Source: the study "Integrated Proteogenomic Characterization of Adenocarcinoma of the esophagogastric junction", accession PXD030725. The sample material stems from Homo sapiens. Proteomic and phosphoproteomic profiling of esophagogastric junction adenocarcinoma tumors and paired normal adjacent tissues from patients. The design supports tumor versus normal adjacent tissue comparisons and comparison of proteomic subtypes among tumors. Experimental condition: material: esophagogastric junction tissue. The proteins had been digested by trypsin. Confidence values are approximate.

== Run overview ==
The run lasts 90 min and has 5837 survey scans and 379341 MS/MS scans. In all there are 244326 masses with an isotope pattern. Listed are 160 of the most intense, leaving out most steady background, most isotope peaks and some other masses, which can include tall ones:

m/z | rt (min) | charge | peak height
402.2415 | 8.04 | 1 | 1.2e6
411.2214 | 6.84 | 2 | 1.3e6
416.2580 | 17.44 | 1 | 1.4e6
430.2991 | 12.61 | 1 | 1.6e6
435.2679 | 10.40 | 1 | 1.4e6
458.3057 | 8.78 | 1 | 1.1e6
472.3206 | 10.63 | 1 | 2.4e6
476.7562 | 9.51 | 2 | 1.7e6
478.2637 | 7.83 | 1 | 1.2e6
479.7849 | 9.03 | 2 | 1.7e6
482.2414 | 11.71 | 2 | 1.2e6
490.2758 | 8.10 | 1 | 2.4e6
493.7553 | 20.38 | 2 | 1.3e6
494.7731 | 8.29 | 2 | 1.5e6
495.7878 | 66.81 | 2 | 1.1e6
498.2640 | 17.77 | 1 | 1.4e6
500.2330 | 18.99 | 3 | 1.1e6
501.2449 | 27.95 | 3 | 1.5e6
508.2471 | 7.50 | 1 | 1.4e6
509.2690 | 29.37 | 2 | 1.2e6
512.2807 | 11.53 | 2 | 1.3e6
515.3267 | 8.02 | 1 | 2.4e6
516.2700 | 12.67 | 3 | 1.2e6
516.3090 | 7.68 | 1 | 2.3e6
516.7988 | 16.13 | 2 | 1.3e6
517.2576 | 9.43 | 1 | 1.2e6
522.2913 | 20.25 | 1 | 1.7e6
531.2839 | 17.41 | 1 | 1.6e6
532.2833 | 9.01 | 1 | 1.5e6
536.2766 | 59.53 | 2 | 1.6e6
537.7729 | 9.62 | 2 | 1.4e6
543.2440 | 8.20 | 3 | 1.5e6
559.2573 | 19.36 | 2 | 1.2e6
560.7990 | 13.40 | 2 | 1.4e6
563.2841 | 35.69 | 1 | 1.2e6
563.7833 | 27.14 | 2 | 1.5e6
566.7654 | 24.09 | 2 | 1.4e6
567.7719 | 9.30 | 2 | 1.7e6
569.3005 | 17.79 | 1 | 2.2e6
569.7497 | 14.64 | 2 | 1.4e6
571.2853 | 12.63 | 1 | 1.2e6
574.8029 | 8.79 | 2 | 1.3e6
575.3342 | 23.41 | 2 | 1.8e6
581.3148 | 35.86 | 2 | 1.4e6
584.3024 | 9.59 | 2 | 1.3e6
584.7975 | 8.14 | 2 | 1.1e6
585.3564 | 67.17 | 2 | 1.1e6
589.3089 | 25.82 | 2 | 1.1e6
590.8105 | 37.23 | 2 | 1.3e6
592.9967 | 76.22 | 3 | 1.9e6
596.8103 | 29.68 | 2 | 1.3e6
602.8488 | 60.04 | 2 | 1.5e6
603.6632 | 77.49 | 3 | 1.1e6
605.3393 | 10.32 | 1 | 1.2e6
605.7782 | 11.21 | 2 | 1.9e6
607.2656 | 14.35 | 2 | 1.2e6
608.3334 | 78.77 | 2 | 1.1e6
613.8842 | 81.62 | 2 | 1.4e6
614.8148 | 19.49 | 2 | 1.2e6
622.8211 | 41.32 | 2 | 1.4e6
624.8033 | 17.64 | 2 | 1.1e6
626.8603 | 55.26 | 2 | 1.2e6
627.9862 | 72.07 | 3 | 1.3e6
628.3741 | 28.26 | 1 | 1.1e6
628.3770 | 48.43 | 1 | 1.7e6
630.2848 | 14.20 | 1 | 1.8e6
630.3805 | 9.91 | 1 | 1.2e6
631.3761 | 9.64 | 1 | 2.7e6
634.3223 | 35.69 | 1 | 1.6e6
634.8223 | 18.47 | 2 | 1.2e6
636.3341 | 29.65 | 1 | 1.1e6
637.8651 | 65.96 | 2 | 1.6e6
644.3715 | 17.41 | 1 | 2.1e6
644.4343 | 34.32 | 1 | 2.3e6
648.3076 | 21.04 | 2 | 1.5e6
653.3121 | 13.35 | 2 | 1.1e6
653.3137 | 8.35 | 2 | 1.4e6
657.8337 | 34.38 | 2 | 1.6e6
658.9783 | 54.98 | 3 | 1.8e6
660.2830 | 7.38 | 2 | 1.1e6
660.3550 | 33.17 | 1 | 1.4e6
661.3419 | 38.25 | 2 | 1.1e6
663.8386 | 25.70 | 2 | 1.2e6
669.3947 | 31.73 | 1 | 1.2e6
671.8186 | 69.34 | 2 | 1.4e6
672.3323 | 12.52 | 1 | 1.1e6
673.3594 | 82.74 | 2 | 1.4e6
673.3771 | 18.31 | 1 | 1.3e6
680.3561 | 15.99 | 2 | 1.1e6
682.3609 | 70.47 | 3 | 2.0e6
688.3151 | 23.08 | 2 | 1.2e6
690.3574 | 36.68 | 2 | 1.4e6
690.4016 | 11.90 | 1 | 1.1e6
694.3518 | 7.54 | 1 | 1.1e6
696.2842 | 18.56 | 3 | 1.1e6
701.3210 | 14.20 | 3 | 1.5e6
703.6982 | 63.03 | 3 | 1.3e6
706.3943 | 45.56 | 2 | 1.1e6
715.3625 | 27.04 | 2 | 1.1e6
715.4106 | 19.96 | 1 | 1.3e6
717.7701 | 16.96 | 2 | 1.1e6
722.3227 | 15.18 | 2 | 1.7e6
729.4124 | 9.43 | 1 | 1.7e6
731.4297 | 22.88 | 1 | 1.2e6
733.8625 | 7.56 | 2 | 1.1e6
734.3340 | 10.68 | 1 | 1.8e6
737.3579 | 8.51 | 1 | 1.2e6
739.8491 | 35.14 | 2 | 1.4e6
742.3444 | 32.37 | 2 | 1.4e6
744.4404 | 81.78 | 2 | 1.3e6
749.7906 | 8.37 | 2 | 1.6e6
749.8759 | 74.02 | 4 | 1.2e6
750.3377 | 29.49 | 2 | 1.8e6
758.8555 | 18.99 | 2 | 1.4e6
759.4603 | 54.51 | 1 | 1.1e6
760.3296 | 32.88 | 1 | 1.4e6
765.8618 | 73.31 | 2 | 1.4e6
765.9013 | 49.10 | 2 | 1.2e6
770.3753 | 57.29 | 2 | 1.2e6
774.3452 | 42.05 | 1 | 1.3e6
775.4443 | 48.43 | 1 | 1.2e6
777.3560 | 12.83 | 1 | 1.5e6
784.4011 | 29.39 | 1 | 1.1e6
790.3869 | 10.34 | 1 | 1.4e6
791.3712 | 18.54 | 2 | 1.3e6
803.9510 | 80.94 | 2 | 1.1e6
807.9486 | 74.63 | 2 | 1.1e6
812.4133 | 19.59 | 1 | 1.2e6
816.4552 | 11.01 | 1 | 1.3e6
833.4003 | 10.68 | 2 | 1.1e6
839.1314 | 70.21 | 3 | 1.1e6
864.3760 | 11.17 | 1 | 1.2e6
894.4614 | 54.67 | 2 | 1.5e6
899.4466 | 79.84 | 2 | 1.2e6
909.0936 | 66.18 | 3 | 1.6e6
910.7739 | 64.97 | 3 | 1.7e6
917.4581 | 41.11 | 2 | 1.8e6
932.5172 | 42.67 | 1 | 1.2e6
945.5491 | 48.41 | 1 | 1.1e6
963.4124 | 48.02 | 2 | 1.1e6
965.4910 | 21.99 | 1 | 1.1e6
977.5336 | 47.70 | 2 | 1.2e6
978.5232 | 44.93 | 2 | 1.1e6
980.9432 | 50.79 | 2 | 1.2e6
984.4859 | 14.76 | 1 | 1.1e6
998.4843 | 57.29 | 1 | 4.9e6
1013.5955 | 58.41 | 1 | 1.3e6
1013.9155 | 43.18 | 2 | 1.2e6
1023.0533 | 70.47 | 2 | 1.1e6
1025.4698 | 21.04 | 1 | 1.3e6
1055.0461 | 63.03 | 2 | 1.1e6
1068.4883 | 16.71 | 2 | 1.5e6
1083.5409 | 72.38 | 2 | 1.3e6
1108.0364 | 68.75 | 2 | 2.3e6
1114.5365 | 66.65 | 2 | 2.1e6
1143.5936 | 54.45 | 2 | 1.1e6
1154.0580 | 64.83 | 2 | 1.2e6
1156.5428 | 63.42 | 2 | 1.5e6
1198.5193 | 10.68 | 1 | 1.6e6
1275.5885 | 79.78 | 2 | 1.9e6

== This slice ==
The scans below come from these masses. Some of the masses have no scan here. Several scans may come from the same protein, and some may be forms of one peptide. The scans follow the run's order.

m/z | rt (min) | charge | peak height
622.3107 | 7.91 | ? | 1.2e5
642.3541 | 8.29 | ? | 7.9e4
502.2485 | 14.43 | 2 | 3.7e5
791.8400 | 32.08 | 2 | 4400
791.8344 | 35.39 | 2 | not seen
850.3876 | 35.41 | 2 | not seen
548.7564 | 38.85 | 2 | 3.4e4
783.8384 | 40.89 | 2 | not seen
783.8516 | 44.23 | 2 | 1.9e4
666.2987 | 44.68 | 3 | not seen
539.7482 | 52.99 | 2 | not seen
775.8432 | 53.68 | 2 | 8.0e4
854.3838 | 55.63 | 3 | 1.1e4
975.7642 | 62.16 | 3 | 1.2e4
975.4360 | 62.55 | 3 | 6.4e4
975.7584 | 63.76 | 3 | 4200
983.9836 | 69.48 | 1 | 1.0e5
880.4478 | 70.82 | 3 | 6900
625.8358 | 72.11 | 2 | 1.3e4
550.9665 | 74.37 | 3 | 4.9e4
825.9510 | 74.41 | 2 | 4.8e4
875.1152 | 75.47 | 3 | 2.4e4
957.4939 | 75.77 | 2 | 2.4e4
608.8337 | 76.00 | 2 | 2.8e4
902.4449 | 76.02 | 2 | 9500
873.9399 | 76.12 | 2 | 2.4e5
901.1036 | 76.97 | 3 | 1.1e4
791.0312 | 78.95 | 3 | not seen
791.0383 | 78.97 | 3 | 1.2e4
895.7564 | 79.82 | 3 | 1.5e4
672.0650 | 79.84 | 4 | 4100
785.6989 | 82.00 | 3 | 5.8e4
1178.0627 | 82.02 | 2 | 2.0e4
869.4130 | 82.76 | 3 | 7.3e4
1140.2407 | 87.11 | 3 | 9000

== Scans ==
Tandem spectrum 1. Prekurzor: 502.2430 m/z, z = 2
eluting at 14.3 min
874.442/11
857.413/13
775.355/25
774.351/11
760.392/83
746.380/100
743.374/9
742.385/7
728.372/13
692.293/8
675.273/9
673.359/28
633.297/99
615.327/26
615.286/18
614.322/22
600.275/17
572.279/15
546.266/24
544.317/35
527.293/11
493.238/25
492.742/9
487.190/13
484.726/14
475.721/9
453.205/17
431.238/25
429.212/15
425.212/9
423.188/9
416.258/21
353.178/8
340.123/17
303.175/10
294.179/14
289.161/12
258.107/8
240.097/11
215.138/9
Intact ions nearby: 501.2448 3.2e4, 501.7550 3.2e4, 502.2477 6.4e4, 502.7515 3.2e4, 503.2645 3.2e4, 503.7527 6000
Putative peptide: EQLSDHFK
Reliability: very strong
Source protein: Annexin A10 (ANXA10, Q9UJ72)
What each peak is:
746.38: y6
633.30: y5
493.24: precursor-H2O++
431.24: y3
546.27: y4
615.29: y5-H2O
340.12: SDH internal
453.21: LSDH internal
429.21: y7-NH3++
294.18: y2
857.41: y7-NH3
487.19: SDHF internal
728.37: y6-H2O
240.10: b2-H2O
874.44: y7
692.29: b6-H2O
258.11: b2
353.18: b3-H2O

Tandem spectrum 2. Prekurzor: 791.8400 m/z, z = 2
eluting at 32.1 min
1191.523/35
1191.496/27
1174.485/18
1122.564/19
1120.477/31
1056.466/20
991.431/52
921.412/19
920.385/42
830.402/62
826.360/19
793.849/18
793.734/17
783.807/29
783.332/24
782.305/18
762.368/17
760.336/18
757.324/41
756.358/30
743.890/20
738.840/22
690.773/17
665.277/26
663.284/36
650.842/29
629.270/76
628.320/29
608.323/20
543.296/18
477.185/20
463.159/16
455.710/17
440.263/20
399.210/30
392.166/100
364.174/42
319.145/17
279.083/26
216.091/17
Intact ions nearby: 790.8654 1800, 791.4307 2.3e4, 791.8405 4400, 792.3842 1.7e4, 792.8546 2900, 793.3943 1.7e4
Putative peptide: M(+15.99)MIAEAYQSM(+15.99)YGR
Reliability: moderate
Not ruled out: MM(+15.99)IAEAYQSM(+15.99)YGR (very weak)
Source protein: Annexin A10 (ANXA10, Q9UJ72)
What each peak is, assuming the first:
392.17: b3
629.27: y5
991.43: y8
364.17: a3
920.39: y7
757.32: y6
663.28: b6
1191.52: y10
1120.48: y9
279.08: b2
783.33: precursor-NH3++
826.36: b7
1174.49: y10-NH3

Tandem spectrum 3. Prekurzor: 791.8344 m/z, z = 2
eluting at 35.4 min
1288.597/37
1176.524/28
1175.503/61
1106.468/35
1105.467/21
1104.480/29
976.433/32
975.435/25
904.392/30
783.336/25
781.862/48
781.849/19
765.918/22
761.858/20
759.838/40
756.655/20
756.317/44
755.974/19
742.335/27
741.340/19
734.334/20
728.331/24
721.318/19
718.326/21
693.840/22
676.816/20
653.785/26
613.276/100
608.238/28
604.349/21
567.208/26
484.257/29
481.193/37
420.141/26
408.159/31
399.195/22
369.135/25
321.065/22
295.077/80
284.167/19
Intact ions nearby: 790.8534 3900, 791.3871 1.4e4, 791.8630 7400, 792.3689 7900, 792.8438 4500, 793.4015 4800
Putative peptide: M(+15.99)M(+15.99)IAEAYQSMYGR
Reliability: very strong
Source protein: Annexin A10 (ANXA10, Q9UJ72)
What each peak is:
613.28: y5
295.08: b2
1175.50: y10
759.84: precursor-CH4SO++
1288.60: y11
408.16: b3
904.39: y7
1104.48: y9
608.24: b5
783.34: precursor-NH3++
975.44: y8
718.33: y12++
741.34: y6

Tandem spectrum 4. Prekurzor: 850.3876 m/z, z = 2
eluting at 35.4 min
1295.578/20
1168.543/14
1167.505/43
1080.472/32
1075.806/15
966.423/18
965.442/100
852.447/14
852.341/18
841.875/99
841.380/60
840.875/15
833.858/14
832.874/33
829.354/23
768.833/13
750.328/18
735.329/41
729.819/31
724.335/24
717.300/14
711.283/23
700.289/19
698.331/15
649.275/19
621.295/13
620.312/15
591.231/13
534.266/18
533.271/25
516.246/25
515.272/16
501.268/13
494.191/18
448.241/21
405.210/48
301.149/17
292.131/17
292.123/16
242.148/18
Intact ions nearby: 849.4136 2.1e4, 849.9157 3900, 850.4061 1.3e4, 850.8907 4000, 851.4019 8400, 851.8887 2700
Putative peptide: QLYQSDPSGNYGGWK
Reliability: strong
Source protein: Proteasome subunit alpha type-4 (PSMA4, P25789)
What each peak is:
965.44: y9
841.88: precursor-NH3++
841.38: precursor-H2O++
405.21: b3
1167.51: y11
735.33: b6
1080.47: y10
729.82: y13++
533.27: b4
516.25: b4-NH3
724.34: y6
1295.58: y12
494.19: YQSD internal
242.15: b2
292.13: YQ internal
620.31: b5

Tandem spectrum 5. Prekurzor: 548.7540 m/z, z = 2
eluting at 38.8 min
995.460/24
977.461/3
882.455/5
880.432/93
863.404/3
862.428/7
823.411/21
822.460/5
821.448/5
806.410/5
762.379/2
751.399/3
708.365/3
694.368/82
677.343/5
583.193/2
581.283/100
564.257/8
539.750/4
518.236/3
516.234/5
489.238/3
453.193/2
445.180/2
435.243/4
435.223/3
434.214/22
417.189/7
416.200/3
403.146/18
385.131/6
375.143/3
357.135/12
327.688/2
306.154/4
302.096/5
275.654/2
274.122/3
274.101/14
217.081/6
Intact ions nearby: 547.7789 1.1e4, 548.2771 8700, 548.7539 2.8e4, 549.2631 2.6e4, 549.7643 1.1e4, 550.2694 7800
Putative peptide: TN(+0.98)GEIFQMR
Reliability: very strong
Source protein: Annexin A10 (ANXA10, Q9UJ72)
What each peak is:
581.28: y4
880.43: y7
694.37: y5
995.46: y8
434.21: y3
823.41: y6
403.15: b4
274.10: b3
564.26: y4-NH3
417.19: y3-NH3
862.43: y7-H2O
217.08: b2
385.13: b4-H2O
677.34: y5-NH3
302.10: N(+0.98)GE internal
516.23: b5
539.75: precursor-H2O++
306.15: y2
863.40: y7-NH3
977.46: y8-H2O

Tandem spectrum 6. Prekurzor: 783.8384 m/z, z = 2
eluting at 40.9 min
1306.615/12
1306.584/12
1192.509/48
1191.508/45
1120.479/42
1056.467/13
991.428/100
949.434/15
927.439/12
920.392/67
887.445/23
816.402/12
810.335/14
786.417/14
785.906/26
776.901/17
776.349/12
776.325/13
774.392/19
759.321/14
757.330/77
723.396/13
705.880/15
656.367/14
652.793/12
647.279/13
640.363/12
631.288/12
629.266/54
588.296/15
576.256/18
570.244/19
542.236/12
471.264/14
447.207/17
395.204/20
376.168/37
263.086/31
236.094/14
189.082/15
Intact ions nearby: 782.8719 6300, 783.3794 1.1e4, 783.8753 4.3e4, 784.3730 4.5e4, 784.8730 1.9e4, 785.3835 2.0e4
Putative peptide: MMIAEAYQSM(+15.99)YGR
Reliability: very strong
Source protein: Annexin A10 (ANXA10, Q9UJ72)
What each peak is:
991.43: y8
757.33: y6
920.39: y7
629.27: y5
1192.51: y10 M+1
1191.51: y10
1120.48: y9
376.17: b3
263.09: b2
395.20: y3
576.26: b5
447.21: b4
1056.47: y9-CH4SO
647.28: b6
542.24: y4
652.79: y11++

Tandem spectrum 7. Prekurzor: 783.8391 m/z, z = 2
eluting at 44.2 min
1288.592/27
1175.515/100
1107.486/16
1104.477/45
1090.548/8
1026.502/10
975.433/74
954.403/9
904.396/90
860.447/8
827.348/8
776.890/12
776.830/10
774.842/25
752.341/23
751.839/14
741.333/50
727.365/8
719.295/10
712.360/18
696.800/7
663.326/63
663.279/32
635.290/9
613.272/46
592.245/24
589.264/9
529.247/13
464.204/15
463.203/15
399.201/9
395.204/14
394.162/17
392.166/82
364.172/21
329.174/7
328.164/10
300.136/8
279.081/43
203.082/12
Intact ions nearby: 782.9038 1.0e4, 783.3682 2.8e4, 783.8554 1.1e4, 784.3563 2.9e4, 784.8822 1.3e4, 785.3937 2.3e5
Compared with scan 3, the neutral mass is about 15.99 Da lighter. Shared peaks include scan 3's y5, y6, y7, y8, y9, y10 and y11. Moved by the same mass: scan 3's b2 to 279.08, b3 to 392.17, b5 to 592.25.
Putative peptide: M(+15.99)MIAEAYQSMYGR
Reliability: moderate
Not ruled out: MM(+15.99)IAEAYQSMYGR (very weak)
Source protein: Annexin A10 (ANXA10, Q9UJ72)
What each peak is, assuming the first:
1175.52: y10
904.40: y7
392.17: b3
975.43: y8
741.33: y6
613.27: y5
1104.48: y9
279.08: b2
663.28: b6
1288.59: y11
774.84: precursor-H2O++
592.25: b5
752.34: precursor-CH4SO++ M+1
364.17: a3
463.20: b4
395.20: y3
751.84: precursor-CH4SO++
954.40: b8
635.29: a6

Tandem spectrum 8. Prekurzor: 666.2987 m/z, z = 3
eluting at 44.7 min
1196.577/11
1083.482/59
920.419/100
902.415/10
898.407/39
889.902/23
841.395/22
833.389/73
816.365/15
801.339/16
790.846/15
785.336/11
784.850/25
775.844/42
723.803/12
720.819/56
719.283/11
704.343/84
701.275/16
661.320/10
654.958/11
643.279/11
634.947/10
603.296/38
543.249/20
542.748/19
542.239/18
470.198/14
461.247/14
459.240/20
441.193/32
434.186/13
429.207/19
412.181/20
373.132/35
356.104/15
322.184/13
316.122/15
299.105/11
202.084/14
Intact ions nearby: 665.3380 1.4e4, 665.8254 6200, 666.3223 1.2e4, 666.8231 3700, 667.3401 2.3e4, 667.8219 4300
Putative peptide: SNNLQEDIYSETSGHFR
Reliability: very strong
Source protein: Annexin A10 (ANXA10, Q9UJ72)
What each peak is:
920.42: y8
704.34: y6
833.39: y7
1083.48: y9
720.82: y12++
775.84: y13-H2O++
898.41: y15++
603.30: y5
373.13: QED internal
784.85: y13++
889.90: y15-NH3++
841.40: y14++
412.18: b4-NH3
459.24: y3
429.21: b4
542.24: y9++
801.34: b7
316.12: b3
816.37: y7-NH3
202.08: b2
322.18: y2
1196.58: y10
299.11: b3-NH3
902.42: y8-H2O

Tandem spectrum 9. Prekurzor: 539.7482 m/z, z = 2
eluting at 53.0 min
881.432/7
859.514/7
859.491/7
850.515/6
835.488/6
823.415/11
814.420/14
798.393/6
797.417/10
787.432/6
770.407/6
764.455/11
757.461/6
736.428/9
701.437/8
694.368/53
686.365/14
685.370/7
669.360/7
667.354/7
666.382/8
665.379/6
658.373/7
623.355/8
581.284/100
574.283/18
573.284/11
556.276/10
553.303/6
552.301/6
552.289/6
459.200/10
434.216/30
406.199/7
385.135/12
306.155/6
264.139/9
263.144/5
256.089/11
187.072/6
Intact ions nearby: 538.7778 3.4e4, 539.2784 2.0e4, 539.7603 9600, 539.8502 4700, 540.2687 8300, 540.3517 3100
Against scan 5, this peptide measures about 18.01 Da lighter. The peaks in common include scan 5's y2, y3, y4, y5 and y6. Moved by the same mass: that scan's b3 to 256.09, b4 to 385.14.
Putative peptide: TN(-17.03)GEIFQMR
Reliability: moderate
Source protein: Annexin A10 (ANXA10, Q9UJ72), if the peptide is right
What each peak is:
581.28: y4
694.37: y5
434.22: y3
385.14: b4
256.09: b3
823.42: y6
306.16: y2
187.07: GE internal

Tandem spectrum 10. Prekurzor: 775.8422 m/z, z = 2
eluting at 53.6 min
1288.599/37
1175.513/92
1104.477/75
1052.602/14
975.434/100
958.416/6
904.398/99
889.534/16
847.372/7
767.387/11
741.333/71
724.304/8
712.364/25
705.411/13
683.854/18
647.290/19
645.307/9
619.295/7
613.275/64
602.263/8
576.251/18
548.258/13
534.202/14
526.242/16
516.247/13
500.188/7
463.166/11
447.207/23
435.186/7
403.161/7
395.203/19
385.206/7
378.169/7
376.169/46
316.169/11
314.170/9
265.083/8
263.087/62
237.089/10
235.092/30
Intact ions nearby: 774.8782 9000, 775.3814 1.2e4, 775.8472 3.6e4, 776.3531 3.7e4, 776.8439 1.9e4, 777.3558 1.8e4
Compared with scan 6, the neutral mass is about 15.99 Da lighter. Shared peaks include that scan's b2, b3, b4, b5, b6 and y3. Shifted by that mass: that scan's y4 to 526.24, y5 to 613.28, y6 to 741.33, y7 to 904.40, y8 to 975.43.
Putative peptide: MMIAEAYQSMYGR
Reliability: very strong
Source protein: Annexin A10 (ANXA10, Q9UJ72)
What each peak is:
975.43: y8
904.40: y7
1175.51: y10
1104.48: y9
741.33: y6
613.28: y5
263.09: b2
376.17: b3
1288.60: y11
235.09: a2
447.21: b4
395.20: y3
647.29: b6
576.25: b5
526.24: y4
548.26: a5
316.17: MIA internal
314.17: IAE internal
724.30: y6-NH3
435.19: AEAY internal
385.21: IAEA internal
619.30: a6
958.42: y8-NH3

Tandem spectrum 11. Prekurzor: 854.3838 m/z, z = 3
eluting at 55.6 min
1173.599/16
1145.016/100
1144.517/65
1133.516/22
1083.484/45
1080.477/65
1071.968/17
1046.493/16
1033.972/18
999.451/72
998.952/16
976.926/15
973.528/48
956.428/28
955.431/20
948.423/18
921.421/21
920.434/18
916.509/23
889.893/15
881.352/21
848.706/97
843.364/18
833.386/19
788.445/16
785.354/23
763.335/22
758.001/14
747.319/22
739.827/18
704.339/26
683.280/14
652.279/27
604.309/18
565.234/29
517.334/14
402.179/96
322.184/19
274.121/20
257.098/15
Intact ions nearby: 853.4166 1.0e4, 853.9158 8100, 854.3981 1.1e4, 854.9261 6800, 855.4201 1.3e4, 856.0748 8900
Against scan 8, this peptide measures about 564.26 Da heavier. Shared peaks include scan 8's y2, y6, y7, y8 and y9.
Putative peptide: C(+57.02)LQYSNNLQEDIYSETSGHFR
Reliability: strong
Source protein: Annexin A10 (ANXA10, Q9UJ72)
What each peak is:
1145.02: y19++ M+1
848.71: precursor-NH3+++
402.18: b3
1080.48: y18++
1144.52: y19++
1083.48: y9
565.23: b4
652.28: b5
704.34: y6
955.43: y16++
274.12: b2
322.18: y2
833.39: y7
920.43: y8
1071.97: y18-NH3++
998.95: y17++
889.89: y15-NH3++

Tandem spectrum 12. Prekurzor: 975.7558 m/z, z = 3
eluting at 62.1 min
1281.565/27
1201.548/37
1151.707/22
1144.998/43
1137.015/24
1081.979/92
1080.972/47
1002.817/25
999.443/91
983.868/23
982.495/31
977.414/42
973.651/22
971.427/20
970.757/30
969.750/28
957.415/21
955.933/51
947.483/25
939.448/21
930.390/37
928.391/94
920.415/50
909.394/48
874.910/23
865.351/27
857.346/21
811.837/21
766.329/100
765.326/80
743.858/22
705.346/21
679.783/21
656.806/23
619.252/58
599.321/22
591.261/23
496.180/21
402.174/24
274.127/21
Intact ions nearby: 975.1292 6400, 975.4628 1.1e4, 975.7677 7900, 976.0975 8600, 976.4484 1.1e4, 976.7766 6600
Putative peptide: EAYC(+57.02)LQYSNN(+0.98)LQEDIYSETSGHFR
Reliability: weak
Not ruled out: EAYC(+57.02)LQYSN(+0.98)NLQEDIYSETSGHFR (very weak); EAYC(+57.02)LQYSNNLQ(+0.98)EDIYSETSGHFR (very weak)
Source protein: Annexin A10 (ANXA10, Q9UJ72)
What each peak is, assuming the first:
928.39: b7
999.44: y17++
765.33: b6
619.25: b5-H2O
955.93: y16++
920.42: y8
1080.97: y18++
1145.00: y19++
1201.55: y20++
969.75: precursor-H2O+++
1281.57: y21++

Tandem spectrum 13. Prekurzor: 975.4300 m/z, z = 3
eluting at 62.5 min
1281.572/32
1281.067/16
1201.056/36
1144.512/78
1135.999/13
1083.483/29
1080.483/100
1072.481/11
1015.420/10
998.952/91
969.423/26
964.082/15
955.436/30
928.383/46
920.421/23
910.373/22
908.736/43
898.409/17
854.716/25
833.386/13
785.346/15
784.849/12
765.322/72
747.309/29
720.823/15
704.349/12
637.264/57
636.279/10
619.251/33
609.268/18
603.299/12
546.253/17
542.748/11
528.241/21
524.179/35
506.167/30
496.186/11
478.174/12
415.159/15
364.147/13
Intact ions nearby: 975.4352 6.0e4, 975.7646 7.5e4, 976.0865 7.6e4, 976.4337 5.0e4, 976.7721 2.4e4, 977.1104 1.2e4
Relative to scan 11, this peptide measures about 363.14 Da heavier. Recurring here: scan 11's y6, y7, y8, y9, y16++, y17++, y18++ and y19++. Moved by the same mass: scan 11's b2 to 637.26 (b5 here), b3 to 765.32 (b6 here), b4 to 928.38 (b7 here), b5 to 1015.42 (b8 here).
Putative peptide: EAYC(+57.02)LQYSNNLQEDIYSETSGHFR
Reliability: very strong
Source protein: Annexin A10 (ANXA10, Q9UJ72)
What each peak is:
1080.48: y18++
998.95: y17++
1144.51: y19++
765.32: b6
637.26: b5
928.38: b7
908.74: y22+++
1201.06: y20++
524.18: b4
619.25: b5-H2O
1281.57: y21++ M+1
506.17: b4-H2O
955.44: y16++
747.31: b6-H2O
1083.48: y9
969.42: precursor-H2O+++
920.42: y8
910.37: b7-H2O
609.27: a5
898.41: y15++
1281.07: y21++
720.82: y12++
785.35: y13++ M+1
364.15: b3
1136.00: y19-NH3++
833.39: y7
603.30: y5
784.85: y13++
704.35: y6
496.19: a4
1015.42: b8

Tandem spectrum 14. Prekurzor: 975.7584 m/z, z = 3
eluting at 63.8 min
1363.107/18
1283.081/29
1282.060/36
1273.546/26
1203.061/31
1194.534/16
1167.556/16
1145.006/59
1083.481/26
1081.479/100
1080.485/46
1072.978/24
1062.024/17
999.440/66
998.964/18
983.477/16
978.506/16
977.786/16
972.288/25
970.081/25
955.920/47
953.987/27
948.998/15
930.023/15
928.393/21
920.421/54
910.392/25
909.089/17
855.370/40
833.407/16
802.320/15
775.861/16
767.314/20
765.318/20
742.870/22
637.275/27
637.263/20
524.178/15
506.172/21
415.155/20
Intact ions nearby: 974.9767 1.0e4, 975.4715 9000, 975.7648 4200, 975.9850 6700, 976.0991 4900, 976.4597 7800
Putative peptide: EAYC(+57.02)LQYSNN(+0.98)LQEDIYSETSGHFR
Reliability: weak
Not ruled out: EAYC(+57.02)LQYSN(+0.98)NLQEDIYSETSGHFR (very weak); EAYC(+57.02)LQYSNNLQ(+0.98)EDIYSETSGHFR (very weak)
Source protein: Annexin A10 (ANXA10, Q9UJ72)
What each peak is, assuming the first:
999.44: y17++
1145.01: y19++
920.42: y8
955.92: y16++
1083.48: y9
970.08: precursor-NH3+++
506.17: b4-H2O
928.39: b7
765.32: b6
637.26: b5
1363.11: y22++
524.18: b4

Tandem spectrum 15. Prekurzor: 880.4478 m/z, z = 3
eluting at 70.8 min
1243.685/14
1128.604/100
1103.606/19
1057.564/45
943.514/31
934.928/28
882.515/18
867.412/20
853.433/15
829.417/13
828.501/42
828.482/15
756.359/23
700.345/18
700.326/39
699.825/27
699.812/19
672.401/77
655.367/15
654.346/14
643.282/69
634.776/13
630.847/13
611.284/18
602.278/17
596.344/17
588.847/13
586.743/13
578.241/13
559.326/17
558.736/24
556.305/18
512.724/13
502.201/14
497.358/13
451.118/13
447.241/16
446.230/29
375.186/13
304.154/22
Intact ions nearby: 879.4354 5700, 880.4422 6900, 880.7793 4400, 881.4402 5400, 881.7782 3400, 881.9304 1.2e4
Putative peptide: AM(+15.99)EAIGHAGTC(+57.02)LGILANDGVLLAAER
Reliability: strong
Source protein: Proteasome subunit alpha type-4 (PSMA4, P25789)
What each peak is:
1128.60: y11
672.40: y6
643.28: b13++
1057.56: y10
828.50: y8
700.33: b14++ M+1
943.51: y9
446.23: y4
934.93: b19++
699.83: b14++
756.36: b15++
304.15: y2
559.33: y5
655.37: y6-NH3

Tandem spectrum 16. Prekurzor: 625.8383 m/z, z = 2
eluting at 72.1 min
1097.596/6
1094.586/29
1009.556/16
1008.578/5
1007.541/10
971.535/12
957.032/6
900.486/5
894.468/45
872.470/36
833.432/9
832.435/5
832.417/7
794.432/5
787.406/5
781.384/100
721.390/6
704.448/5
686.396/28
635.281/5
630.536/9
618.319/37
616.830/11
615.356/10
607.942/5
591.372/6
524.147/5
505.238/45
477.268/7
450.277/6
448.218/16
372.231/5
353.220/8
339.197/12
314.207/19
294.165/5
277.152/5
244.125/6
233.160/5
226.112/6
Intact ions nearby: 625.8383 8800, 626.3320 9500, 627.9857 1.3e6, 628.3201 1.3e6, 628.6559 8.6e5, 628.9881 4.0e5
Putative peptide: GVSLLYIGWDK
Reliability: very strong
Source protein: Proteasome subunit alpha type-4 (PSMA4, P25789)
What each peak is:
781.38: y6
505.24: y4
894.47: y7
618.32: y5
1094.59: y9
314.21: SLL internal
448.22: y3
339.20: b4-H2O
971.54: b9-H2O
616.83: precursor-H2O++
1007.54: y8
615.36: b6-H2O
477.27: SLLY internal
244.13: b3
277.15: LY internal

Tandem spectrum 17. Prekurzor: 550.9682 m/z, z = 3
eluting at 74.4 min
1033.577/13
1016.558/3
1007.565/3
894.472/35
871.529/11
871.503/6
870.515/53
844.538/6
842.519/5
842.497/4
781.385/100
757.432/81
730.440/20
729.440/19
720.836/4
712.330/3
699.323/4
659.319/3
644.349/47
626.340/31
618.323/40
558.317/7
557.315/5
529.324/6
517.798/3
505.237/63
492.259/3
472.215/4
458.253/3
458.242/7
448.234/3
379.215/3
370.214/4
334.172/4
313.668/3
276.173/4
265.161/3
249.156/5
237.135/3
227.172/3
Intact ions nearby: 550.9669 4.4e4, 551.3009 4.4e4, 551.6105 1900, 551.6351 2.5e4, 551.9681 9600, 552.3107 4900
Against scan 16, this peptide measures about 400.22 Da heavier. The peaks in common include scan 16's y4, y5, y6 and y7. Shifted by that mass: scan 16's b3 to 644.35 (b6 here).
Putative peptide: RPFGVSLLYIGWDK
Reliability: very strong
Source protein: Proteasome subunit alpha type-4 (PSMA4, P25789)
What each peak is:
781.39: y6
757.43: b7
505.24: y4
870.52: b8
644.35: b6
618.32: y5
894.47: y7
626.34: b6-H2O
729.44: a7
1033.58: b9
529.32: a5
557.32: b5
842.52: a8
370.21: b7-H2O++
472.22: IGWD internal
379.22: b7++
237.14: b2-NH3
1016.56: b9-NH3
1007.57: y8
458.25: b4

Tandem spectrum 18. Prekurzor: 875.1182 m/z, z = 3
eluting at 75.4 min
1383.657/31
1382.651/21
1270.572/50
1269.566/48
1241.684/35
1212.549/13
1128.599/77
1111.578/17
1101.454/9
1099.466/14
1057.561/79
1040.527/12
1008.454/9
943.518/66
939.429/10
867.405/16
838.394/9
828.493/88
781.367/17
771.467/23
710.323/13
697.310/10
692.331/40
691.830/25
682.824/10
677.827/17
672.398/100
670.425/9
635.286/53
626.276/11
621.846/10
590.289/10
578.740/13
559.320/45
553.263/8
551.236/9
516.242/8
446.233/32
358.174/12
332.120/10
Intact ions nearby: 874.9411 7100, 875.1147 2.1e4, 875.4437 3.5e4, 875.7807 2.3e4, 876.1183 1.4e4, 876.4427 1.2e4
Relative to scan 15, this peptide measures about 15.99 Da lighter. Recurring here: scan 15's y4, y5, y6, y8, y9, y10 and y11. Moved by the same mass, divided by the ion's charge: scan 15's b13++ to 635.29, b14++ to 691.83.
Putative peptide: AMEAIGHAGTC(+57.02)LGILANDGVLLAAER
Reliability: very strong
Source protein: Proteasome subunit alpha type-4 (PSMA4, P25789)
What each peak is:
672.40: y6
828.49: y8
1057.56: y10
1128.60: y11
943.52: y9
635.29: b13++
1270.57: b13 M+1
1269.57: b13
559.32: y5
692.33: b14++ M+1
1241.68: y12
446.23: y4
1383.66: b14 M+1
691.83: b14++
771.47: y7
1382.65: b14
1111.58: y11-NH3
781.37: b8
1099.47: b11
1212.55: b12
710.32: b7
1040.53: y10-NH3
358.17: y3-NH3
626.28: b13-H2O++
682.82: b14-H2O++
939.43: b10
838.39: b9
516.24: b5

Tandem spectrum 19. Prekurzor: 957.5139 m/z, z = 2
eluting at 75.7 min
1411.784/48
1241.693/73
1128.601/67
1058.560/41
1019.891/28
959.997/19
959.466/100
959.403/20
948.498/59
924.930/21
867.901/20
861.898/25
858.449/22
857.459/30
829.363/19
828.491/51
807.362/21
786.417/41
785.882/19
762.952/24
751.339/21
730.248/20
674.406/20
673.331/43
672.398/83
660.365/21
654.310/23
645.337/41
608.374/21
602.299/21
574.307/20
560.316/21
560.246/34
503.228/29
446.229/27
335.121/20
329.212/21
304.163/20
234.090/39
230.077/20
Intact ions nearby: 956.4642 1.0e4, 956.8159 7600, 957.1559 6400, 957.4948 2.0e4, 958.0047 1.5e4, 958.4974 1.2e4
Compared with scan 18, the neutral mass is about 709.32 Da lighter. The peaks in common include scan 18's y4, y6, y8, y11 and y12. Shifted by that mass: that scan's b12 to 503.23 (b5 here), b13 to 560.25 (b6 here), b14 to 673.33 (b7 here).
Putative peptide: AGTC(+57.02)LGILANDGVLLAAER
Reliability: very strong
Source protein: Proteasome subunit alpha type-4 (PSMA4, P25789)
What each peak is:
672.40: y6
1241.69: y12
1128.60: y11
948.50: precursor-H2O++
828.49: y8
1411.78: y14
673.33: b7
645.34: a7
786.42: b8
560.25: b6
857.46: b9
503.23: b5
446.23: y4
762.95: y15++
230.08: ND internal
304.16: y2

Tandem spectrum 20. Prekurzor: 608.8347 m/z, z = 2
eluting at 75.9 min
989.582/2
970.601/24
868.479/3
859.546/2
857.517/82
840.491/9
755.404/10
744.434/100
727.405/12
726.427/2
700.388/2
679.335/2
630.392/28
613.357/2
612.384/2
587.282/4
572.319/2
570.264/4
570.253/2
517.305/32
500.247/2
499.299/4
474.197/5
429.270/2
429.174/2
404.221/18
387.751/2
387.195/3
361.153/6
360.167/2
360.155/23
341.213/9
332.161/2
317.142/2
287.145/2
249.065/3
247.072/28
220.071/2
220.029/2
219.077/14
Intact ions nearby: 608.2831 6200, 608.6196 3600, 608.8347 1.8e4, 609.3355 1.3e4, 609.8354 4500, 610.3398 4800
Putative peptide: DMLINILTQR
Reliability: very strong
Source protein: Annexin A10 (ANXA10, Q9UJ72)
What each peak is:
744.43: y6
857.52: y7
517.31: y4
247.07: b2
630.39: y5
970.60: y8
360.16: b3
404.22: y3
219.08: a2
727.41: y6-NH3
840.49: y7-NH3
499.30: y4-H2O
570.26: b5-NH3
587.28: b5
387.20: y3-NH3
726.43: y6-H2O
613.36: y5-NH3
332.16: a3
612.38: y5-H2O

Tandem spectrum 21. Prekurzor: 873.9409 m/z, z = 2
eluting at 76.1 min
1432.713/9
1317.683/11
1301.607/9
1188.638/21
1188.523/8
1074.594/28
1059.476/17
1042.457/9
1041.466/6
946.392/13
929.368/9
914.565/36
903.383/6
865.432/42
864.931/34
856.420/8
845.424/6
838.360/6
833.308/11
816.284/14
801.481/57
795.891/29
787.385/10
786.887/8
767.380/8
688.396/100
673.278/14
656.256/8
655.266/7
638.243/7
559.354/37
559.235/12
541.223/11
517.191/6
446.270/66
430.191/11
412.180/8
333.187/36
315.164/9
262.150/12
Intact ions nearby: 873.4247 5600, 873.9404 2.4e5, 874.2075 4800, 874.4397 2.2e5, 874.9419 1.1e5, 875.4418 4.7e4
Putative peptide: GVGTDENC(+57.02)LIEILASR
Reliability: very strong
Source protein: Annexin A10 (ANXA10, Q9UJ72)
What each peak is:
688.40: y6
446.27: y4
801.48: y7
865.43: precursor-H2O++ M+1
559.35: y5
333.19: y3
914.57: y8
864.93: precursor-H2O++
795.89: y14++
1074.59: y9
1188.64: y10
1059.48: b10
816.28: b8-NH3
673.28: b7
946.39: b9
559.24: b6
262.15: y2
430.19: b5
541.22: b6-H2O
833.31: b8
1317.68: y11
787.39: y14-NH3++
929.37: b9-NH3
1301.61: b12
1042.46: b10-NH3
1432.71: y12
315.16: b4
656.26: b7-NH3
1188.52: b11
412.18: b5-H2O
786.89: y14-H2O++
767.38: y13++
655.27: b7-H2O
1041.47: b10-H2O
845.42: y15++

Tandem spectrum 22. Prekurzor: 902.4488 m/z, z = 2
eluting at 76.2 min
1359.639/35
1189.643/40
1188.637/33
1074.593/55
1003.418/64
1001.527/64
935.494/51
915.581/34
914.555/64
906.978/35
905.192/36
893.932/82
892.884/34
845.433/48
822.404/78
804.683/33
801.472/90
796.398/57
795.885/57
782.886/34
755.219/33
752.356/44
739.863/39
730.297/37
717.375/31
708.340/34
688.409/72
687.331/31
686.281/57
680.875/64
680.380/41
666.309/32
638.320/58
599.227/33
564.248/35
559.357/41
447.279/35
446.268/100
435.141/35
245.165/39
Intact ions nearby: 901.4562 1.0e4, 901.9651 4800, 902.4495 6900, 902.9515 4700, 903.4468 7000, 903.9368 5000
Against scan 21, the neutral mass is about 57.02 Da heavier. The peaks in common include that scan's y5, y6, y7, y8, y9, y10, y14++ and y15++. Moved by the same mass: that scan's b7 to 730.30, b9 to 1003.42.
Putative peptide: (+57.02)-GVGTDENC(+57.02)LIEILASR
Reliability: moderate
Not ruled out: GVGTDE(+57.02)NC(+57.02)LIEILASR (very weak)
Source protein: Annexin A10 (ANXA10, Q9UJ72), if the peptide is right
What each peak is, assuming the first:
446.27: y4
801.47: y7
893.93: precursor-NH3++
688.41: y6
914.56: y8
1003.42: b9
795.89: y14++
1074.59: y9
845.43: y15++
559.36: y5
1189.64: y10 M+1
730.30: b7
708.34: y12-NH3++
1188.64: y10

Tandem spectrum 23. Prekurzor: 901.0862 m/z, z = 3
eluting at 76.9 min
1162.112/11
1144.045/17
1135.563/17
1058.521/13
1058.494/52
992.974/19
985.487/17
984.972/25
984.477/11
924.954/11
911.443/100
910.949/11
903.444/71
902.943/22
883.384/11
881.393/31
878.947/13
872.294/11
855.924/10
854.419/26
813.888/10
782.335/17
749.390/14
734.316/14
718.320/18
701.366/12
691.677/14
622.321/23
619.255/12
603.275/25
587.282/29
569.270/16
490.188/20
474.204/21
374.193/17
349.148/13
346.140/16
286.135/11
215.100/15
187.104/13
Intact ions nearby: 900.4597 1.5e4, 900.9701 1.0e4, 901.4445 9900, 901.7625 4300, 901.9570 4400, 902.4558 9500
Putative peptide: DVMAGLM(+15.99)YPPPLYDAHELWHAMK
Reliability: moderate
Not ruled out: DVMAGLMYPPPLYDAHELWHAM(+15.99)K (very weak)
Source protein: Annexin A10 (ANXA10, Q9UJ72)
What each peak is, assuming the first:
587.28: b6
854.42: y14++
902.94: y15++
474.20: b5
346.14: b3
569.27: b6-H2O
215.10: b2
734.32: b7
187.10: a2
984.48: y16++

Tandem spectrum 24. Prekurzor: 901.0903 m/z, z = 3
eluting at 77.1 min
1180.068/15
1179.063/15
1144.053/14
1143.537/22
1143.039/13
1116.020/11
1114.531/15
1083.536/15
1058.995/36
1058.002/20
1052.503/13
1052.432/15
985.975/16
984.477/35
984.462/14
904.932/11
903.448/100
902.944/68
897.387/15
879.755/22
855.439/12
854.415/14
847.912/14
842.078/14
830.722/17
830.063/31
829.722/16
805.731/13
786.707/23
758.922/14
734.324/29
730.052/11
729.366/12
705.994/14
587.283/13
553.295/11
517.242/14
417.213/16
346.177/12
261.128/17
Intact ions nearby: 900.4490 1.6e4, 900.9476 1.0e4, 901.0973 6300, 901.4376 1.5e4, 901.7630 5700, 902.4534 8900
Putative peptide: DVMAGLM(+15.99)YPPPLYDAHELWHAMK
Reliability: strong
Source protein: Annexin A10 (ANXA10, Q9UJ72)
What each peak is:
903.45: y15++ M+1
902.94: y15++
984.48: y16++
830.06: y21+++ M+1
734.32: b7
879.76: precursor-CH4SO+++
1143.54: y19++ M+1
1058.00: y17++
261.13: y2-NH3
829.72: y21+++
1114.53: y18++
897.39: b8
854.42: y14++
1143.04: y19++
587.28: b6

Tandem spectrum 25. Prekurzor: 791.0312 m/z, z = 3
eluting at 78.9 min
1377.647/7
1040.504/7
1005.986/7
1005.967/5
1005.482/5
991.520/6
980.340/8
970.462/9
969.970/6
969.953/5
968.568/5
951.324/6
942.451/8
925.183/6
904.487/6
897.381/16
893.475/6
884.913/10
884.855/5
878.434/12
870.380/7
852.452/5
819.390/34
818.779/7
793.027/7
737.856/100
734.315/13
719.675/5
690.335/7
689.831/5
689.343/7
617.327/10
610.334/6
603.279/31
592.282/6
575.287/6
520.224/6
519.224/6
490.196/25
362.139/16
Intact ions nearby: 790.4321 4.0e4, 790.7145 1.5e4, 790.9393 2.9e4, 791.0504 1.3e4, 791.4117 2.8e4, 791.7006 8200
Against scan 24, the neutral mass is about 330.18 Da lighter. The peaks in common include scan 24's b7 and b8. Shifted by that mass, divided by the ion's charge: that scan's y14++ to 689.34 (y11++ here), y15++ to 737.86 (y12++ here), y16++ to 819.39 (y13++ here).
Putative peptide: DVM(+15.99)AGLMYPPPLYDAHELWH
Reliability: strong
Source protein: Annexin A10 (ANXA10, Q9UJ72)
What each peak is:
737.86: y12++
819.39: y13++
603.28: b6
490.20: b5
897.38: b8
362.14: b3
734.32: b7
884.91: y14++
689.34: y11++
1005.99: y17++ M+1
1377.65: y11
969.97: y16++
592.28: y9++
575.29: a6
1005.48: y17++

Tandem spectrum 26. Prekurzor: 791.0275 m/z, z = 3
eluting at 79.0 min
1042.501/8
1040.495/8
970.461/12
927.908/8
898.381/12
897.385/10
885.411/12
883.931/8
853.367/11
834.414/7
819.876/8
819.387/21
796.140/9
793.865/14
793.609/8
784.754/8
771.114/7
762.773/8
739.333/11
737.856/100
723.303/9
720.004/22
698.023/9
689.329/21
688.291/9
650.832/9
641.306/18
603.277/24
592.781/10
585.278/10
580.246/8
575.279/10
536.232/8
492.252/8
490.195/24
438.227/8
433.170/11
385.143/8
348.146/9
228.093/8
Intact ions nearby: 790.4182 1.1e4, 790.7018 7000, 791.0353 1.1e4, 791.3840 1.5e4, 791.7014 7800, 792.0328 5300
Same precursor as scan 25 and at about the same time. Recurring here: that scan's b5, b6, b8, y11++, y12++ and y13++.
Putative peptide: DVM(+15.99)AGLMYPPPLYDAHELWH
Reliability: strong
Source protein: Annexin A10 (ANXA10, Q9UJ72)
What each peak is:
737.86: y12++
603.28: b6
490.20: b5
689.33: y11++
819.39: y13++
898.38: b8 M+1
433.17: b4
897.39: b8
575.28: a6

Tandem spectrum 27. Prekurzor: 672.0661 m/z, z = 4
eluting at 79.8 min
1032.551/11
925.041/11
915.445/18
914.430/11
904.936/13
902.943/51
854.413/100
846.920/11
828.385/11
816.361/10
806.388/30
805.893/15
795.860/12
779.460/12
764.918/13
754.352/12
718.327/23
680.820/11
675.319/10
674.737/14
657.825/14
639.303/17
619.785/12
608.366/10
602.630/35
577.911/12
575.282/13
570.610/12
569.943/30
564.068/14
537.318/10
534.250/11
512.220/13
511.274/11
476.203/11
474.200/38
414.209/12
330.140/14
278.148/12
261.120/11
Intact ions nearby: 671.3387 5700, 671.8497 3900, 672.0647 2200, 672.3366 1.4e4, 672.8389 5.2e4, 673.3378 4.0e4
Against scan 24, this peptide measures about 16.01 Da lighter. The peaks in common include scan 24's y14++ and y15++. Shifted by that mass: scan 24's b7 to 718.33.
Putative peptide: DVMAGLMYPPPLYDAHELWHAMK
Reliability: strong
Source protein: Annexin A10 (ANXA10, Q9UJ72)
What each peak is:
854.41: y14++
902.94: y15++
474.20: b5
569.94: y14+++
718.33: b7
805.89: y13++
278.15: y2

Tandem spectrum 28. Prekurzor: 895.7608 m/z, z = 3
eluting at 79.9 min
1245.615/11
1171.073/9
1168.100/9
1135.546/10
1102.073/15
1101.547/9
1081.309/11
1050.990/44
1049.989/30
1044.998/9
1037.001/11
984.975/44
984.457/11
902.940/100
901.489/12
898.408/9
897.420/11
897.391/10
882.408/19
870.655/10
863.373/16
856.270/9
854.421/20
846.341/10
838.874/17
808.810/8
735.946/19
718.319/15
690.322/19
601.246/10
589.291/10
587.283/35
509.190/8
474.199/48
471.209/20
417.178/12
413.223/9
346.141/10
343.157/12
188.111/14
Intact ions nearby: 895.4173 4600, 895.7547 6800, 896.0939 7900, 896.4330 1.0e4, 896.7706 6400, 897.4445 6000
Same neutral mass as scan 27, in a different charge state and at about the same time. The peaks in common include that scan's b5, b7, y14++ and y15++.
Putative peptide: DVMAGLMYPPPLYDAHELWHAMK
Reliability: strong
Source protein: Annexin A10 (ANXA10, Q9UJ72)
What each peak is:
902.94: y15++
474.20: b5
587.28: b6
1049.99: y17++
854.42: y14++
863.37: b8-H2O
718.32: b7
417.18: b4
897.42: y7-NH3
346.14: b3

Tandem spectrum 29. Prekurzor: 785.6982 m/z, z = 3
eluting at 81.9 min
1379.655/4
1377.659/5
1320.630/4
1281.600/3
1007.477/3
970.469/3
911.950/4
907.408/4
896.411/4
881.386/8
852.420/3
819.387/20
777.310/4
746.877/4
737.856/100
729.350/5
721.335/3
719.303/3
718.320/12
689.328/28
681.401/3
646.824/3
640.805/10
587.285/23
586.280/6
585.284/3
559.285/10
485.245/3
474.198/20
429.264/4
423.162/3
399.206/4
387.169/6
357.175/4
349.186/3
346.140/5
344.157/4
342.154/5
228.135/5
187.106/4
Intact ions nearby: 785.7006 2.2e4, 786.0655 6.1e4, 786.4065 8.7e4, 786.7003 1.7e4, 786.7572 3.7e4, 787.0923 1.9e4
Relative to scan 26, the neutral mass is about 15.99 Da lighter. Recurring here: scan 26's y11++, y12++ and y13++. Moved by the same mass: that scan's b5 to 474.20, b6 to 587.29, b8 to 881.39.
Putative peptide: DVMAGLMYPPPLYDAHELWH
Reliability: very strong
Source protein: Annexin A10 (ANXA10, Q9UJ72)
What each peak is:
737.86: y12++
689.33: y11++
587.29: b6
474.20: b5
819.39: y13++
718.32: b7
559.29: a6
640.81: y10++
881.39: b8
342.15: y2
346.14: b3
1377.66: y11
187.11: a2
907.41: y7
721.34: y5
1007.48: b18++

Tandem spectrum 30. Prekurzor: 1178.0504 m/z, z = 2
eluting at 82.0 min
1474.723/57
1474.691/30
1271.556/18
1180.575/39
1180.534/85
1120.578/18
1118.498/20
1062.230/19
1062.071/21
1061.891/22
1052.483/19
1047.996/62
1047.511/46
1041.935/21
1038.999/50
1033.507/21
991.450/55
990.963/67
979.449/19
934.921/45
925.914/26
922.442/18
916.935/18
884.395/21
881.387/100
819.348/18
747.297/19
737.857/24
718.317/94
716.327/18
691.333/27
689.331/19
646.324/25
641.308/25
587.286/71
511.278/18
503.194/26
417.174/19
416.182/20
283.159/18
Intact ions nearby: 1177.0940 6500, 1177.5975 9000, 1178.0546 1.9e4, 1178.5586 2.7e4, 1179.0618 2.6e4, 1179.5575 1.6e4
Same neutral mass as scan 29, at another charge and at about the same time. Shared peaks include scan 29's b6, b7, b8, y11++ and y12++.
Putative peptide: DVMAGLMYPPPLYDAHELWH
Reliability: moderate
Source protein: Annexin A10 (ANXA10, Q9UJ72), if the peptide is right
What each peak is:
881.39: b8
718.32: b7
587.29: b6
1474.72: y12
737.86: y12++
417.17: b4
689.33: y11++

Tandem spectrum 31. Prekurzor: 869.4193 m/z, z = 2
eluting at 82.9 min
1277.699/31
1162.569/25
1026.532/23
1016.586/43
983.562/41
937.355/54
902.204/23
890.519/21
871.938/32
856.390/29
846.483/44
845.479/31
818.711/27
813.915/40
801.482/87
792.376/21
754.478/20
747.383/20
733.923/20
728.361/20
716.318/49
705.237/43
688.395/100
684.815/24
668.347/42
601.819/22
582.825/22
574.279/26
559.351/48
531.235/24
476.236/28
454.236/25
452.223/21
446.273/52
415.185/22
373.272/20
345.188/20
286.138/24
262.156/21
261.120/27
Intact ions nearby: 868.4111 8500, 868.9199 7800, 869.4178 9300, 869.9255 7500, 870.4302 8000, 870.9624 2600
Putative peptide: GVGTDENC(+47.98)LIEILASR
Reliability: very weak
Source protein: Annexin A10 (ANXA10, Q9UJ72), if the peptide is right
What each peak is:
688.40: y6
801.48: y7
937.36: b9
446.27: y4
559.35: y5
1162.57: y10-NH3
262.16: y2

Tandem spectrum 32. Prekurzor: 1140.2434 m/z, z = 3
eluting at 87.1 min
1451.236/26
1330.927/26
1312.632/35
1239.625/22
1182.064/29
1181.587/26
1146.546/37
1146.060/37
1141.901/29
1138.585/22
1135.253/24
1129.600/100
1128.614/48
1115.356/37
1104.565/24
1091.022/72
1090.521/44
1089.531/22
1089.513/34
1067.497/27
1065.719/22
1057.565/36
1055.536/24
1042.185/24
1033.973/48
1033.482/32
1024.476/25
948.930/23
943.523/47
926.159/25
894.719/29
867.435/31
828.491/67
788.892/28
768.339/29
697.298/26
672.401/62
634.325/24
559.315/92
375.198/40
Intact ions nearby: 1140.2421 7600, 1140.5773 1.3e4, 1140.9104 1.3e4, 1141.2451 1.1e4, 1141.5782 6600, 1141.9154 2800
Relative to scan 18, this peptide measures about 795.38 Da heavier. The peaks in common include that scan's y5, y6, y8, y9, y10 and y11. Shifted by that mass, divided by the ion's charge: scan 18's b14++ to 1089.51 (b20++ here).
Putative peptide: LYQVEYAMEAIGHAGTC(+57.02)LGILANDGVLLAAER
Reliability: strong
Source protein: Proteasome subunit alpha type-4 (PSMA4, P25789)
What each peak is:
559.32: y5
828.49: y8
672.40: y6
1128.61: y11
943.52: y9
375.20: y3
1146.06: b21++
1057.57: y10
1089.51: b20++
867.44: b7
788.89: b14++
1181.59: b22++
1024.48: b19-NH3++

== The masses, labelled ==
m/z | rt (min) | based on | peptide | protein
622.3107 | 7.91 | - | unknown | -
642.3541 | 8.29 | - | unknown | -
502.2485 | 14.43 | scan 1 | EQLSDHFK | ANXA10
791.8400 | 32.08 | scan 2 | M(+15.99)MIAEAYQSM(+15.99)YGR (site uncertain) | ANXA10
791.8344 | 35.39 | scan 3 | M(+15.99)M(+15.99)IAEAYQSMYGR | ANXA10
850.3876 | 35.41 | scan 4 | QLYQSDPSGNYGGWK | PSMA4
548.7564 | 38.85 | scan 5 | TN(+0.98)GEIFQMR | ANXA10
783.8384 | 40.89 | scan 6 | MMIAEAYQSM(+15.99)YGR | ANXA10
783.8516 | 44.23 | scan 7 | M(+15.99)MIAEAYQSMYGR (site uncertain) | ANXA10
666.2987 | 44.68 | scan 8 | SNNLQEDIYSETSGHFR | ANXA10
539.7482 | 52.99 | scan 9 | TN(-17.03)GEIFQMR (uncertain) | ANXA10, if the peptide is right
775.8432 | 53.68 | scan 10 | MMIAEAYQSMYGR | ANXA10
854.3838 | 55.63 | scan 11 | C(+57.02)LQYSNNLQEDIYSETSGHFR | ANXA10
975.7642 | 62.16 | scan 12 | EAYC(+57.02)LQYSNN(+0.98)LQEDIYSETSGHFR (site uncertain) | ANXA10
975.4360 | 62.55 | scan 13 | EAYC(+57.02)LQYSNNLQEDIYSETSGHFR | ANXA10
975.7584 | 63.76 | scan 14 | EAYC(+57.02)LQYSNN(+0.98)LQEDIYSETSGHFR (site uncertain) | ANXA10
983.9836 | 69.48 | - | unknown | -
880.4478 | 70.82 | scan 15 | AM(+15.99)EAIGHAGTC(+57.02)LGILANDGVLLAAER | PSMA4
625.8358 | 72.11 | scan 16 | GVSLLYIGWDK | PSMA4
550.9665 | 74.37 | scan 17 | RPFGVSLLYIGWDK | PSMA4
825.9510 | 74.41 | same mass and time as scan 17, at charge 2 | RPFGVSLLYIGWDK | PSMA4
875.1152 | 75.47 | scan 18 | AMEAIGHAGTC(+57.02)LGILANDGVLLAAER | PSMA4
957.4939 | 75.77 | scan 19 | AGTC(+57.02)LGILANDGVLLAAER | PSMA4
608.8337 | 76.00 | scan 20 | DMLINILTQR | ANXA10
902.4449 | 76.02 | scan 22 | (+57.02)-GVGTDENC(+57.02)LIEILASR (uncertain) | ANXA10, if the peptide is right
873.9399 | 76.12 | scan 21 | GVGTDENC(+57.02)LIEILASR | ANXA10
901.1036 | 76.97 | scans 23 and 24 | DVMAGLM(+15.99)YPPPLYDAHELWHAMK | ANXA10
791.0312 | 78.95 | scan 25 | DVM(+15.99)AGLMYPPPLYDAHELWH | ANXA10
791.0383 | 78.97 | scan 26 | DVM(+15.99)AGLMYPPPLYDAHELWH | ANXA10
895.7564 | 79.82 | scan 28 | DVMAGLMYPPPLYDAHELWHAMK | ANXA10
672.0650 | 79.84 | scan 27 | DVMAGLMYPPPLYDAHELWHAMK | ANXA10
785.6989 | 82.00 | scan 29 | DVMAGLMYPPPLYDAHELWH | ANXA10
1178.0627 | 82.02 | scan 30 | DVMAGLMYPPPLYDAHELWH (uncertain) | ANXA10, if the peptide is right
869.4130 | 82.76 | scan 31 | GVGTDENC(+47.98)LIEILASR (only a guess) | ANXA10, if the peptide is right
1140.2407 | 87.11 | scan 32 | LYQVEYAMEAIGHAGTC(+57.02)LGILANDGVLLAAER | PSMA4

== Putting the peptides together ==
- Scans 1, 2, 3, 5, 6, 7, 8, 10, 11, 12, 13, 14, 20, 21, 23, 24, 25, 26, 27, 28 and 29: 10 peptides of Annexin A10 (ANXA10, Q9UJ72). These scans cover residues 38-47, 53-65 and 73-152 of its 324 residues. Scans 9, 22, 30 and 31 may belong here too.
- Scans 4, 15, 16, 17, 18, 19 and 32: 6 peptides of Proteasome subunit alpha type-4 (PSMA4, P25789). These scans cover residues 18-49, 128-141 and 146-160 of its 261 residues.